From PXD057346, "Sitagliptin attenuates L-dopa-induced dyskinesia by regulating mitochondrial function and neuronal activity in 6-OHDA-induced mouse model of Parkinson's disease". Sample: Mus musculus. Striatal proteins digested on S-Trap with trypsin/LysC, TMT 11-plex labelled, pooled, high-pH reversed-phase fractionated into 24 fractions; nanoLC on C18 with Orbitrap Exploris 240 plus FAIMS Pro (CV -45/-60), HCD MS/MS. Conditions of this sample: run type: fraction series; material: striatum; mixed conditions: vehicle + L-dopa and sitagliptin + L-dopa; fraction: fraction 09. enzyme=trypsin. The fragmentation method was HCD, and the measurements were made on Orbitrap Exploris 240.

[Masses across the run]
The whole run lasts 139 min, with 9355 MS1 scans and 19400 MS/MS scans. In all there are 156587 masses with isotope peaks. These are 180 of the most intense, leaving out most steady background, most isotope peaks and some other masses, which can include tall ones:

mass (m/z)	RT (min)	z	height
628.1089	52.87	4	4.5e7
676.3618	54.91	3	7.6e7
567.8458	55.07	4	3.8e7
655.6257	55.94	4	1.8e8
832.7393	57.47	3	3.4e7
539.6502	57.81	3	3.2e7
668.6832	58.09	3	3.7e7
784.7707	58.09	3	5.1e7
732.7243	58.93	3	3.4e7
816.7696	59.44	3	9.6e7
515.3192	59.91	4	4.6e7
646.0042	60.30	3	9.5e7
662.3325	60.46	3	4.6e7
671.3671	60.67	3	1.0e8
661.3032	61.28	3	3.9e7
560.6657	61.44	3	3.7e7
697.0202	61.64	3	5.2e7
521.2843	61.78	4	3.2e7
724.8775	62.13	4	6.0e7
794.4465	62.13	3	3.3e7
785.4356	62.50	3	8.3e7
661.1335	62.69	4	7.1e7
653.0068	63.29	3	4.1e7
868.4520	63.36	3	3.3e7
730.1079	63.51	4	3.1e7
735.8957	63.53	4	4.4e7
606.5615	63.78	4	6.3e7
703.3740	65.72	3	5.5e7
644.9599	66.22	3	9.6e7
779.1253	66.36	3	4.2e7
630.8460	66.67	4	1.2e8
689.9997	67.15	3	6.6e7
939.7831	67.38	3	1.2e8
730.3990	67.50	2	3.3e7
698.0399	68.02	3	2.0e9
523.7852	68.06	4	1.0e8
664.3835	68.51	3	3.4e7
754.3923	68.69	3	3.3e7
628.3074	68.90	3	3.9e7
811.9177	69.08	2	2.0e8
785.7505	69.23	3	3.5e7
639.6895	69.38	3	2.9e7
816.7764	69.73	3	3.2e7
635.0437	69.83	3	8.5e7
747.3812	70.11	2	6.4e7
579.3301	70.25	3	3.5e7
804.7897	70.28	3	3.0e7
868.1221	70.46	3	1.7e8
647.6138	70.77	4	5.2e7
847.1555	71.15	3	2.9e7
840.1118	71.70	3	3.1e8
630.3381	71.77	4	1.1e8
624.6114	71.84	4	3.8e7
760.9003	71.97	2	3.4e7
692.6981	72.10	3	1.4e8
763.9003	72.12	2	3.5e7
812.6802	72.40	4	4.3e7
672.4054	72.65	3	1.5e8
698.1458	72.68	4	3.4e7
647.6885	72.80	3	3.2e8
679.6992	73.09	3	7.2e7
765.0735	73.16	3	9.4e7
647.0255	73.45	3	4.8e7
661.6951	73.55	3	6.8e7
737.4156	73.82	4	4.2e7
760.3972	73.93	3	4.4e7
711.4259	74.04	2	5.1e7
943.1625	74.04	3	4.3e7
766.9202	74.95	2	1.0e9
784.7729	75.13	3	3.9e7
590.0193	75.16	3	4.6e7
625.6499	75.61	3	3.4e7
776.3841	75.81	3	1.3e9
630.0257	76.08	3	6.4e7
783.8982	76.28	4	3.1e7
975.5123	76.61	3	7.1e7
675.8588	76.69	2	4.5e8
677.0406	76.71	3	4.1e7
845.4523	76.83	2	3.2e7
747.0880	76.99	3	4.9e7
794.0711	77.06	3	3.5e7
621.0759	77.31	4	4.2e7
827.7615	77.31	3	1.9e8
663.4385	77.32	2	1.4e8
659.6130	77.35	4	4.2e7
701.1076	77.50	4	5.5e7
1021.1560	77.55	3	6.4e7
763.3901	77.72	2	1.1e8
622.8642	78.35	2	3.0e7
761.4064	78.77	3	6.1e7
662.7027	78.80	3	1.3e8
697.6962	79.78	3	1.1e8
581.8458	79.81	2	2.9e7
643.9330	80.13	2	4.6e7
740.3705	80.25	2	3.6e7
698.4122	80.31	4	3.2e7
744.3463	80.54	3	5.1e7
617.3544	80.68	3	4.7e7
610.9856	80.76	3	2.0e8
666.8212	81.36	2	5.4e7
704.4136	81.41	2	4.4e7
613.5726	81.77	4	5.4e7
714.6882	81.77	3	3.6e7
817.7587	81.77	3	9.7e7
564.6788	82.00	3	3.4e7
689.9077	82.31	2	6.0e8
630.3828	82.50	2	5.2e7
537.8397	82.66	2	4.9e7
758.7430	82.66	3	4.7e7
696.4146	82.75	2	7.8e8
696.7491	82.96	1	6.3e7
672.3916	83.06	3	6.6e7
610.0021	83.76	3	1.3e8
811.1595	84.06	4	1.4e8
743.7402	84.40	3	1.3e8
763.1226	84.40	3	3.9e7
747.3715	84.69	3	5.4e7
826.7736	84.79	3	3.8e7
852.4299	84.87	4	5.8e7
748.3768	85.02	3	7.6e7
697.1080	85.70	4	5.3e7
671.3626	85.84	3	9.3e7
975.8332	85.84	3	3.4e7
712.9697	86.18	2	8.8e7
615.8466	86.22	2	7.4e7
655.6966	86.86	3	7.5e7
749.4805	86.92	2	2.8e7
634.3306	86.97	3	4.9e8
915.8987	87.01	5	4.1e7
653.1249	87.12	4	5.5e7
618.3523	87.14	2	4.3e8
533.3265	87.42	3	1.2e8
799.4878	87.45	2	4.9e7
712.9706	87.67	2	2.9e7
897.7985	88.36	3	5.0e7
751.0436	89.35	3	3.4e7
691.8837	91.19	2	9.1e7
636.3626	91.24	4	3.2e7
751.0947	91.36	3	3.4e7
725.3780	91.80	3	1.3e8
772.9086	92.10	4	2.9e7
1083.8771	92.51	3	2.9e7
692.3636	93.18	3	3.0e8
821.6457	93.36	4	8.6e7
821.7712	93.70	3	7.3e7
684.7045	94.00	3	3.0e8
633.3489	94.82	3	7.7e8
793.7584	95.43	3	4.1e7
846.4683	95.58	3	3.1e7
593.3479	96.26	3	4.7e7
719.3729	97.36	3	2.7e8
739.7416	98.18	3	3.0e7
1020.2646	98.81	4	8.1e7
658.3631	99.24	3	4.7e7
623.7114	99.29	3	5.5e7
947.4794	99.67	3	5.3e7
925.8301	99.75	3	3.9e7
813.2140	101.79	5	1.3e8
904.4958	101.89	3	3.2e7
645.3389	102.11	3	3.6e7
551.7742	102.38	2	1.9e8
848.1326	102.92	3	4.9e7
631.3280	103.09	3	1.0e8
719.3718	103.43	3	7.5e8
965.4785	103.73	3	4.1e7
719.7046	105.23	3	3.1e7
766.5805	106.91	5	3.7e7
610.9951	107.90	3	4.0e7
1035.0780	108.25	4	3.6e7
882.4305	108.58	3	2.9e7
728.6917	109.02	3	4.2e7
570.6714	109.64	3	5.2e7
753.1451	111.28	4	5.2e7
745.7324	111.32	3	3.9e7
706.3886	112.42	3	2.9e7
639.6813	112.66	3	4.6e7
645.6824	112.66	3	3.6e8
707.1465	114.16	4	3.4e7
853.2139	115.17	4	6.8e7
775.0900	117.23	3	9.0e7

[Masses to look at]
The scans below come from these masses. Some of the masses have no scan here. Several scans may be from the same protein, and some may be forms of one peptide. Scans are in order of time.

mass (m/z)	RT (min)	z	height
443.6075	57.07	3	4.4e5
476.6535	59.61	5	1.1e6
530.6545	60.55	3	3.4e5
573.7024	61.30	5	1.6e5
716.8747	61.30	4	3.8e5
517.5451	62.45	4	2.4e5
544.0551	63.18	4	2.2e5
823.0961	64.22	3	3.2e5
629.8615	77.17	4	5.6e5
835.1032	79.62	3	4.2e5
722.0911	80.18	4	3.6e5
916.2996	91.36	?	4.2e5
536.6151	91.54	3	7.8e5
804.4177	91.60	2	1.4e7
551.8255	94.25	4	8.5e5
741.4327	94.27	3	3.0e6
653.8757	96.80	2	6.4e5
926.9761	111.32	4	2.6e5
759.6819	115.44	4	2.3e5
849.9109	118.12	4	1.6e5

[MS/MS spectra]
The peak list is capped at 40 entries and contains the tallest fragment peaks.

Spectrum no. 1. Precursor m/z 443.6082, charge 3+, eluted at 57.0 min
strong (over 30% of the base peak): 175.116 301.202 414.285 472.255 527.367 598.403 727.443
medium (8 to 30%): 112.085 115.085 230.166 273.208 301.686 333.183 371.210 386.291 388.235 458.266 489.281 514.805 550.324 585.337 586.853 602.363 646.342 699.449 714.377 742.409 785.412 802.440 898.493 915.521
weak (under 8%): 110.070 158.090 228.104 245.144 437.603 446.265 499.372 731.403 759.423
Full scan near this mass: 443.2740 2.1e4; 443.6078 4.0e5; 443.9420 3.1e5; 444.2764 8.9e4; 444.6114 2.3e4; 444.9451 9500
Proposed peptide: (tmt)-AILAELTGRR
Reliability: 99%
Other possibilities: none close
Source protein: Pyruvate dehydrogenase E1 component subunit alpha, somatic form, mitochondrial (Pdha1, P35486)
Fragment assignments: 112.085 immonium R-NH3, 158.090 y1-NH3+, 175.116 y1+, 230.166 tag ion, 245.144 y4++, 273.208 a1+, 301.202 b1+, 301.686 y5++, 371.210 y3-NH3+, 386.291 a2+, 388.235 y3+, 414.285 b2+, 437.603 p-H2O+++, 458.266 y8++, 472.255 y4-NH3+, 489.281 y4+, 499.372 a3+, 514.805 y9++, 527.367 b3+, 585.337 y5-NH3+, 598.403 b4+, 602.363 y5+, 699.449 a5+, 714.377 y6-NH3+, 727.443 b5+, 731.403 y6+, 785.412 y7-NH3+, 802.440 y7+, 898.493 y8-NH3+, 915.521 y8+

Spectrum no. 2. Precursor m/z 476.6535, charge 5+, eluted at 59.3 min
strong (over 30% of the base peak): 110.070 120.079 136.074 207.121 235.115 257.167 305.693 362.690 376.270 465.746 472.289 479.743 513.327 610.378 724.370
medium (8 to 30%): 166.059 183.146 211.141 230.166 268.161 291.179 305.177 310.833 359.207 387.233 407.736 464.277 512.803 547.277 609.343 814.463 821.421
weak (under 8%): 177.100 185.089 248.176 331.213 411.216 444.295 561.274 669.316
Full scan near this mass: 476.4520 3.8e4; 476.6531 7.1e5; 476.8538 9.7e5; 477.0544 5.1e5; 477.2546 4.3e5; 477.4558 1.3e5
Proposed peptide: (tmt)-ELHDPHYFSPIGFPHK(tmt)
Reliability: 99%
Other possibilities: none close
Source protein: Clusterin (Clu, Q06890)
Fragment assignments: 110.070 immonium H, 120.079 immonium F, 136.074 immonium Y, 183.146 int. PI-CO, 185.089 int. SP, 207.121 int. PH-CO, 211.141 int. PI, 230.166 tag ion, 235.115 int. PH, 257.167 y2++, 268.161 int. PIG, 305.177 b3++, 305.693 y3++, 331.213 a1+, 359.207 b1+, 362.690 b4++, 376.270 y1+, 407.736 y5++, 411.216 b5++, 444.295 a2+, 464.277 y6++, 472.289 b2+, 479.743 b6++, 512.803 y7++, 513.327 y2+, 561.274 b7++, 609.343 b3+, 610.378 y3+, 669.316 b9-H2O++, 724.370 b4+, 814.463 y5+, 821.421 b5+

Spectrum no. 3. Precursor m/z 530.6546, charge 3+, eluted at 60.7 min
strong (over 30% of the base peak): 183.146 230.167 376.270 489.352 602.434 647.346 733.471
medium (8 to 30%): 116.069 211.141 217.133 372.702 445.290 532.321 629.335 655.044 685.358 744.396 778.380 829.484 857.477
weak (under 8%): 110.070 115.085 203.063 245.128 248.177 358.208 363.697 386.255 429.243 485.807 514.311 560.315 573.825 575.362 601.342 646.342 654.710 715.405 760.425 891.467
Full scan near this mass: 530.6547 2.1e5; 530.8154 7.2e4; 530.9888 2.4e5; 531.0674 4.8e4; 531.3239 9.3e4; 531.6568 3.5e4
Proposed peptide: SK(tmt)SDPIMLLK(tmt)
Reliability: 99%
Other possibilities: none close
Source protein: Pyruvate dehydrogenase E1 component subunit alpha, somatic form, mitochondrial (Pdha1, P35486)
Fragment assignments: 183.146 int. PI-CO, 203.063 int. SD, 211.141 int. PI, 217.133 int. IM-CO, 230.167 tag ion, 245.128 int. IM, 358.208 int. IML, 363.697 b5-H2O++, 372.702 b5++, 376.270 y1+, 429.243 b6++, 445.290 b2+, 489.352 y2+, 514.311 b3-H2O+, 532.321 b3+, 560.315 int. K(tmt)SD, 602.434 y3+, 629.335 b4-H2O+, 647.346 b4+, 733.471 y4+, 744.396 b5+, 829.484 a6+, 857.477 b6+

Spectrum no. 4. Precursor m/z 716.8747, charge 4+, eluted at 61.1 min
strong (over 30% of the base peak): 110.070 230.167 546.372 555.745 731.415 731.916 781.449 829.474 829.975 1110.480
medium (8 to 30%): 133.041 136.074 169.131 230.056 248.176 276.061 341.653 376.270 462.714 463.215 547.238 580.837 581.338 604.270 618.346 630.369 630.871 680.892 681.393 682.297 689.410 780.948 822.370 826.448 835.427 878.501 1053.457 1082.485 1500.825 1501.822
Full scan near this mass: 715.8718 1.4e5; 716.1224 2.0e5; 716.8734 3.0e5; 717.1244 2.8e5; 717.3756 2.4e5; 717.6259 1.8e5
Proposed peptide: C(cam)DLHRLEEGPPVTTVLTREDGLK(tmt)
Reliability: 99%
Other possibilities: none close
Source protein: Pyruvate dehydrogenase E1 component subunit alpha, somatic form, mitochondrial (Pdha1, P35486)
Fragment assignments: 110.070 immonium H, 133.041 a1+, 230.167 tag ion, 276.061 b2+, 341.653 b5++, 376.270 y1+, 462.714 b7++, 463.215 b7++ 13C, 546.372 y3+, 555.745 b9++, 580.837 y8++, 581.338 y8++ 13C, 604.270 b10++, 630.369 y9++, 630.871 y9++ 13C, 680.892 y10++, 681.393 y10++ 13C, 682.297 b5+, 731.415 y11++, 731.916 y11++ 13C, 780.948 y12++, 781.449 y12++ 13C, 829.474 y13++, 829.975 y13++ 13C, 1053.457 b8+, 1082.485 a9+, 1110.480 b9+

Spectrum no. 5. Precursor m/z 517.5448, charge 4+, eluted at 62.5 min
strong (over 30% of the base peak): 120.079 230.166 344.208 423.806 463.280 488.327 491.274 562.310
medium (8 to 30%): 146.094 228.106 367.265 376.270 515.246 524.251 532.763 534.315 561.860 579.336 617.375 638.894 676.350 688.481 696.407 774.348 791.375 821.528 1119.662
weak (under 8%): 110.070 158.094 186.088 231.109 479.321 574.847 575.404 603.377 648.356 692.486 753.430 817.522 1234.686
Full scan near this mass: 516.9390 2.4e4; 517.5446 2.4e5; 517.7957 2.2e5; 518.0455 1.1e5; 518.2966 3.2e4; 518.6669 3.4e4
Proposed peptide: (tmt)-NFANDAT(-h2o)FEIK(tmt)K(tmt)
Reliability: 90%
Other possibilities: none close
Source protein: Pyruvate dehydrogenase E1 component subunit alpha, somatic form, mitochondrial (Pdha1, P35486)
Fragment assignments: 120.079 immonium F, 230.166 tag ion, 231.109 int. T(-h2o)F, 344.208 b1+, 367.265 y2++, 376.270 y1+, 423.806 y3++, 463.280 a2+, 479.321 y4-H2O++, 488.327 y4++, 491.274 b2+, 534.315 a3+, 561.860 y5++, 562.310 b3+, 603.377 y6++, 638.894 y7++, 648.356 a4+, 676.350 b4+, 696.407 y8++, 753.430 y9++, 774.348 b5-NH3+, 791.375 b5+

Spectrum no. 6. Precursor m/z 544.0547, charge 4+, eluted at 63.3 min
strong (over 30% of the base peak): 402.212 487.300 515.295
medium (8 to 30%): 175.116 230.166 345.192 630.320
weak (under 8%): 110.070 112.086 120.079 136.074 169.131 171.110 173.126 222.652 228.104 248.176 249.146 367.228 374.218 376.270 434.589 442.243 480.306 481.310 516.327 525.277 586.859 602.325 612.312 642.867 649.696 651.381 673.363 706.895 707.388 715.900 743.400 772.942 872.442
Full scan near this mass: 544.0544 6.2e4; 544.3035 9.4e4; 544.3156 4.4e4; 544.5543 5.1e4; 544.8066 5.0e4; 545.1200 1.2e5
Proposed peptide: (tmt)-DPTSLEEEIK(tmt)EIRR
Reliability: 99%
Other possibilities: none close
Source protein: Glycerol-3-phosphate acyltransferase 4 (Gpat4, Q8K2C8)
Fragment assignments: 112.086 immonium R-NH3, 175.116 y1+, 222.652 y3++, 230.166 tag ion, 345.192 b1+, 434.589 y8+++, 442.243 b2+, 487.300 int. K(tmt)E, 515.295 y10+++, 525.277 b3-H2O+, 586.859 y7++, 602.325 a4+, 612.312 b4-H2O+, 630.320 b4+, 642.867 y8-NH3++, 651.381 y8++, 706.895 y9-H2O++, 707.388 y9-NH3++, 715.900 y9++, 743.400 b5+, 872.442 b6+

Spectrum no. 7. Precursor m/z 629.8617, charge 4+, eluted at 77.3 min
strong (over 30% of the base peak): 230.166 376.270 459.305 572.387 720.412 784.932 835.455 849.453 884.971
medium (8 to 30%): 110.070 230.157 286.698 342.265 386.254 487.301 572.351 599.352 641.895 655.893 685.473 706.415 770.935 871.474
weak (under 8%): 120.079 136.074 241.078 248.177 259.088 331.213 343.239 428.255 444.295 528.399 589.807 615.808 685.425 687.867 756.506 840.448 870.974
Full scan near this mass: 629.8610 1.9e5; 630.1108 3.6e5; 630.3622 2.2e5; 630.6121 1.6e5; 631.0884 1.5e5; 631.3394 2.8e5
Proposed peptide: unassigned

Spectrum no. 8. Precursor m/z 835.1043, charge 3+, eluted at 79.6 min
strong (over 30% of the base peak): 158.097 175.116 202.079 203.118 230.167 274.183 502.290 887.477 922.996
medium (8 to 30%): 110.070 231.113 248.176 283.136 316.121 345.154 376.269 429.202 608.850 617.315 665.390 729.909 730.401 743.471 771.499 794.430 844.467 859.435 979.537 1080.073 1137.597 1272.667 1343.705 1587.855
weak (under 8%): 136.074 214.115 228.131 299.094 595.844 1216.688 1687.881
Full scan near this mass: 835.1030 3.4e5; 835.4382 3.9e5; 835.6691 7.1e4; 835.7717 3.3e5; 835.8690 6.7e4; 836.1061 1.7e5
Proposed peptide: MVNSNLASVEELK(tmt)EIDVEVR
Reliability: 99%
Other possibilities: none close
Source protein: Pyruvate dehydrogenase E1 component subunit alpha, somatic form, mitochondrial (Pdha1, P35486)
Fragment assignments: 175.116 y1+, 202.079 int. NS, 203.118 a2+, 214.115 int. VN, 228.131 int. NL, 230.167 tag ion, 231.113 b2+, 274.183 y2+, 316.121 int. NSN, 345.154 b3+, 429.202 int. NSNL, 502.290 y4+, 608.850 y8++, 617.315 y5+, 665.390 y9++, 729.909 y10++, 730.401 y6+, 794.430 y11++, 859.435 y7+, 887.477 y13++, 922.996 y14++, 979.537 y15++, 1080.073 y17++, 1216.688 y8+, 1587.855 y11+

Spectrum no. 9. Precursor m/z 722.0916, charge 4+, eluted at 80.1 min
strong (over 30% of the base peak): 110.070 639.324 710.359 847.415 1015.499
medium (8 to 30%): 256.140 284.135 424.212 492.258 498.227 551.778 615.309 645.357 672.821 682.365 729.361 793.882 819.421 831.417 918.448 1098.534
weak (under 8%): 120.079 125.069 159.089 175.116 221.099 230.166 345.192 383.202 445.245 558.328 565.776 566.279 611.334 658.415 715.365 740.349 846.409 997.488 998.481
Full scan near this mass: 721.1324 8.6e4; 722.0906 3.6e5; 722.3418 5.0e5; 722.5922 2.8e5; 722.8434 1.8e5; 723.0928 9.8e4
Proposed peptide: (tmt)-DFFAHPWVDLEHM(ox)PSGESLAQAR
Reliability: 99%
Other possibilities: none close
Source protein: Serine/threonine-protein kinase ULK3 (Ulk3, Q3U3Q1)
Fragment assignments: 110.070 immonium H, 120.079 immonium F, 159.089 immonium W, 175.116 y1+, 230.166 tag ion, 256.140 int. PW-CO, 284.135 int. PW, 345.192 b1+, 383.202 int. PWV, 424.212 b5++, 445.245 y4+, 492.258 b2+, 498.227 int. PWVD, 558.328 y5+, 565.776 b7++, 566.279 b7++ 13C, 611.334 a3+, 615.309 b8++, 639.324 b3+, 645.357 y6+, 672.821 b9++, 682.365 a4+, 710.359 b4+, 729.361 b10++, 740.349 int. PWVDLE, 793.882 b11++, 819.421 a5+, 831.417 y8+, 847.415 b5+, 918.448 y9+, 997.488 y10-H2O+, 998.481 y10-NH3+, 1015.499 y10+, 1098.534 y11-CH4SO+

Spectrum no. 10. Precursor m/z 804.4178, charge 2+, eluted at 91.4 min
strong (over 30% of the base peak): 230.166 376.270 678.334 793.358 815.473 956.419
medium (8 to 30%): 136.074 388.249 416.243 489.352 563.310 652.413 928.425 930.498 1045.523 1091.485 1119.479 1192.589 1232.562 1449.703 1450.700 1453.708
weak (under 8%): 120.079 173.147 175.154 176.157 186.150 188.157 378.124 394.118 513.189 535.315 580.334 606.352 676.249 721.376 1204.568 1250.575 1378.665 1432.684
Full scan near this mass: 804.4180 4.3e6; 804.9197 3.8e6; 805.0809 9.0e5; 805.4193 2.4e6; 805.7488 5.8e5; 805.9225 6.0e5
Proposed peptide: (tmt)-WFDDYYLK(tmt)
Reliability: 99%
Other possibilities: none close
Source protein: Metabotropic glutamate receptor 5 (Grm5, Q3UVX5)
Fragment assignments: 120.079 immonium F, 136.074 immonium Y, 230.166 tag ion, 376.270 y1+, 378.124 int. FDD, 388.249 a1+, 394.118 int. DDY, 416.243 b1+, 489.352 y2+, 535.315 a2+, 563.310 b2+, 652.413 y3+, 678.334 b3+, 793.358 b4+, 815.473 y4+, 928.425 a5+, 930.498 y5+, 956.419 b5+, 1045.523 y6+, 1091.485 a6+, 1119.479 b6+, 1192.589 y7+, 1204.568 a7+, 1232.562 b7+

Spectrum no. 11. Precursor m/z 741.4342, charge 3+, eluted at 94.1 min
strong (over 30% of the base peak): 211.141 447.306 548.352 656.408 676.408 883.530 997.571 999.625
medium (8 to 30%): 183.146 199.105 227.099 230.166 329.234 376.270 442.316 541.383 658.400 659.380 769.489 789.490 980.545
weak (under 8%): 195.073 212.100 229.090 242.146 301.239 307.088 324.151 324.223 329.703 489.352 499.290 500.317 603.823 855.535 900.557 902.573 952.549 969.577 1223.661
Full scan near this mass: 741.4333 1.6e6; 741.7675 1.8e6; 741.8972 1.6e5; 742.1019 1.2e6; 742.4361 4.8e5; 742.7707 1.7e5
Proposed peptide: (tmt)-VLVDINNPEPLIQTAK(tmt)
Reliability: 99%
Other possibilities: none close
Source protein: T-complex protein 1 subunit epsilon (Cct5, P80316)
Fragment assignments: 183.146 int. PL-CO, 199.105 int. PE-CO, 211.141 int. PL, 212.100 int. NP, 227.099 int. PE, 229.090 int. NN, 230.166 tag ion, 242.146 int. IQ, 301.239 a1+, 324.151 int. PEP, 324.223 int. PLI, 329.234 b1+, 329.703 y4-H2O++, 376.270 y1+, 442.316 b2+, 447.306 y2+, 500.317 y7++, 541.383 b3+, 548.352 y3+, 656.408 b4+, 658.400 y4-H2O+, 659.380 y4-NH3+, 676.408 y4+, 769.489 b5+, 789.490 y5+, 855.535 a6+, 883.530 b6+, 902.573 y6+, 969.577 a7+, 980.545 b7-NH3+, 997.571 b7+, 999.625 y7+, 1223.661 b9+

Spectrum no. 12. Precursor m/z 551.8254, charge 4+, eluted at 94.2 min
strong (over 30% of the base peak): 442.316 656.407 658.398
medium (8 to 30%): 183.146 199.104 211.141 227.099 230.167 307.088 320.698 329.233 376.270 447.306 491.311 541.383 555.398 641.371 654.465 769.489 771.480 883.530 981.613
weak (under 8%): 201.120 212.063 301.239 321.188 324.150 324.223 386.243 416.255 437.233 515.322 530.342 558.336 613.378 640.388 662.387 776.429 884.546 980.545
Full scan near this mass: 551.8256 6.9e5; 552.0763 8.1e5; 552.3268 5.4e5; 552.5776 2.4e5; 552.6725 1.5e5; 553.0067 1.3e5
Compared with scan 11, the neutral mass is about 18.01 Da lighter. Shared peaks include that scan's b1+, b2+, b3+, b4+, b5+, b6+, y1+ and y2+. Moved by the same mass, divided by the ion's charge: scan 11's y3+ to 530.342, y4+ to 658.398, y5+ to 771.480, y7+ to 981.613, y7++ to 491.311.
Proposed peptide: (tmt)-VLVDINNPEPLIQT(-h2o)AK(tmt)
Reliability: 90%
Other possibilities: none close
Source protein: T-complex protein 1 subunit epsilon (Cct5, P80316)
Fragment assignments: 183.146 int. PL-CO, 199.104 int. PE-CO, 211.141 int. PL, 227.099 int. PE, 230.167 tag ion, 301.239 a1+, 320.698 y4-H2O++, 321.188 y4-NH3++, 324.150 int. PEP, 324.223 int. PLI, 329.233 b1+, 376.270 y1+, 386.243 y5++, 437.233 int. PEPL, 442.316 b2+, 447.306 y2+, 491.311 y7++, 530.342 y3+, 541.383 b3+, 640.388 y4-H2O+, 641.371 y4-NH3+, 656.407 b4+, 658.398 y4+, 769.489 b5+, 771.480 y5+, 883.530 b6+, 980.545 b7-NH3+, 981.613 y7+

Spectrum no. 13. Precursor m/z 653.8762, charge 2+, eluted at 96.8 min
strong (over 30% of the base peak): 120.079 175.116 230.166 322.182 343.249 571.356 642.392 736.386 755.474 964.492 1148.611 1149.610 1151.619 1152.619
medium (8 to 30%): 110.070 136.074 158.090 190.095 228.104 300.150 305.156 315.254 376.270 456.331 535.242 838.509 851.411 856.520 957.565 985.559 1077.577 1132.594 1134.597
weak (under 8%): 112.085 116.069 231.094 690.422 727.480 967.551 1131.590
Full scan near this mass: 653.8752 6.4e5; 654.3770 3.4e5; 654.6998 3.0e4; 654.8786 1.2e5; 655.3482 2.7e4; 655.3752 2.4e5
Proposed peptide: (tmt)-ILDALTEFR
Reliability: 99%
Other possibilities: none close
Source protein: Folliculin-interacting protein 1 (Fnip1, Q68FD7)
Fragment assignments: 112.085 immonium R-NH3, 120.079 immonium F, 158.090 y1-NH3+, 175.116 y1+, 230.166 tag ion, 231.094 int. TE, 300.150 int. LDA, 305.156 y2-NH3+, 315.254 a1+, 322.182 y2+, 343.249 b1+, 456.331 b2+, 535.242 y4-NH3+, 571.356 b3+, 642.392 b4+, 727.480 a5+, 736.386 y6+, 755.474 b5+, 838.509 b6-H2O+, 851.411 y7+, 856.520 b6+, 957.565 a7+, 964.492 y8+, 967.551 b7-H2O+, 985.559 b7+

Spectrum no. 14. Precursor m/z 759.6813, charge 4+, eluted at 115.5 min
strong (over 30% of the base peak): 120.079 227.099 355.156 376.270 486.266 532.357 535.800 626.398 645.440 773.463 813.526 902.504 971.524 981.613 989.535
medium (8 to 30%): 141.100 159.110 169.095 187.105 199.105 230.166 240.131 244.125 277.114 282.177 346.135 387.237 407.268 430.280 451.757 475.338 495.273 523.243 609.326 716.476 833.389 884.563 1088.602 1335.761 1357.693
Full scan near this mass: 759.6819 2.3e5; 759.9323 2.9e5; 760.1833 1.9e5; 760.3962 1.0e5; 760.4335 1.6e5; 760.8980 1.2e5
Proposed peptide: (tmt)-TVPVFESVEASVLLPEQPAPALGVK(tmt)
Reliability: 99%
Other possibilities: none close
Source protein: Transducin beta-like protein 3 (Tbl3, Q8C4J7)
Fragment assignments: 120.079 immonium F, 141.100 int. PA-CO, 159.110 int. SV-CO, 169.095 int. PA, 187.105 int. SV, 199.105 int. PE-CO, 227.099 int. PE, 230.166 tag ion, 240.131 int. APA, 277.114 int. FE, 282.177 int. PAL, 355.156 int. PEQ, 376.270 y1+, 407.268 y6++, 430.280 b2+, 475.338 y2+, 523.243 int. PEQPA, 532.357 y3+, 626.398 b4+, 645.440 y4+, 716.476 y5+, 773.463 b5+, 813.526 y6+, 884.563 y7+, 902.504 b6+, 971.524 b7-H2O+, 981.613 y8+, 989.535 b7+, 1088.602 b8+, 1335.761 y11+, 1357.693 b11-H2O+

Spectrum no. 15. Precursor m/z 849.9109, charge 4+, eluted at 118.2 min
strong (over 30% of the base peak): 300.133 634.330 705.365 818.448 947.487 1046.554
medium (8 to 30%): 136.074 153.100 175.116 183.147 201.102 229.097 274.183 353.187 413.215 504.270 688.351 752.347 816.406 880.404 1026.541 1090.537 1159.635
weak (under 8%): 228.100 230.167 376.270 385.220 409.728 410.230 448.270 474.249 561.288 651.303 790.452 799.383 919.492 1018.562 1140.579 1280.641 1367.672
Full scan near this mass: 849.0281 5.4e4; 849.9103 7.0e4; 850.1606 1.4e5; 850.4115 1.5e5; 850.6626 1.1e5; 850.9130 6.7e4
Proposed peptide: (tmt)-AFADALEVIPMALSENSGM(ox)NPIQTM(ox)TEVR
Reliability: 60%
Other possibilities: (tmt)-AFADALEVIPM(ox)ALSENSGMNPIQTM(ox)TEVR (prob. 35%)
Localization is not certain.
Source protein: T-complex protein 1 subunit epsilon (Cct5, P80316)
Fragment assignments (top candidate): 175.116 y1+, 201.102 int. PM-CO, 229.097 int. PM, 230.167 tag ion, 274.183 y2+, 300.133 int. PMA, 413.215 int. IPMA, 448.270 b2+, 504.270 y4+, 634.330 b4+, 651.303 y5+, 688.351 y6-CH4SO+, 705.365 b5+, 752.347 y6+, 790.452 a6+, 816.406 y7-CH4SO+, 818.448 b6+, 880.404 y7+, 919.492 a7+, 947.487 b7+, 1018.562 a8+, 1026.541 y9-CH4SO+, 1046.554 b8+, 1090.537 y9+, 1140.579 y10-CH4SO+, 1159.635 b9+

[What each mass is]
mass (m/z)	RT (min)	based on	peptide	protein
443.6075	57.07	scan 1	(tmt)-AILAELTGRR	Pdha1
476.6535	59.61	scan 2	(tmt)-ELHDPHYFSPIGFPHK(tmt)	Clu
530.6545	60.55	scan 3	SK(tmt)SDPIMLLK(tmt)	Pdha1
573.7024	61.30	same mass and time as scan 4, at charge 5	C(cam)DLHRLEEGPPVTTVLTREDGLK(tmt)	Pdha1
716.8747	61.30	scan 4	C(cam)DLHRLEEGPPVTTVLTREDGLK(tmt)	Pdha1
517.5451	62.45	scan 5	(tmt)-NFANDAT(-h2o)FEIK(tmt)K(tmt)	Pdha1
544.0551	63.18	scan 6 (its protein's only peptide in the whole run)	(tmt)-DPTSLEEEIK(tmt)EIRR	Gpat4 (rests on one peptide)
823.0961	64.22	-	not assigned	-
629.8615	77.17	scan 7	not assigned	-
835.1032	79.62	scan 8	MVNSNLASVEELK(tmt)EIDVEVR	Pdha1
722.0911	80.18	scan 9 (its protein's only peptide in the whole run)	(tmt)-DFFAHPWVDLEHM(ox)PSGESLAQAR	Ulk3 (rests on one peptide)
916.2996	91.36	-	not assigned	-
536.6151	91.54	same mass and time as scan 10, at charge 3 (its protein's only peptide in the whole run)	(tmt)-WFDDYYLK(tmt)	Grm5 (rests on one peptide)
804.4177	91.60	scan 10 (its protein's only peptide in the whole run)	(tmt)-WFDDYYLK(tmt)	Grm5 (rests on one peptide)
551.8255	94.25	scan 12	(tmt)-VLVDINNPEPLIQT(-h2o)AK(tmt)	Cct5
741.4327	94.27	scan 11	(tmt)-VLVDINNPEPLIQTAK(tmt)	Cct5
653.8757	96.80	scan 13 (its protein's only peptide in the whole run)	(tmt)-ILDALTEFR	Fnip1 (rests on one peptide)
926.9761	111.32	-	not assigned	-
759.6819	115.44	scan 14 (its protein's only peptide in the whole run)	(tmt)-TVPVFESVEASVLLPEQPAPALGVK(tmt)	Tbl3 (rests on one peptide)
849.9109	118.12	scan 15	(tmt)-AFADALEVIPMALSENSGM(ox)NPIQTM(ox)TEVR (site uncertain)	Cct5

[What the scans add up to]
- Scans 1, 3, 4, 5 and 8: 5 peptides of Pyruvate dehydrogenase E1 component subunit alpha, somatic form, mitochondrial (Pdha1, P35486). These scans cover residues 29-63, 133-142, 312-321 and 324-343 of its 390 residues.
- Scans 11, 12 and 15: 2 peptides of T-complex protein 1 subunit epsilon (Cct5, P80316). These scans cover residues 155-170 and 450-478 of its 541 residues.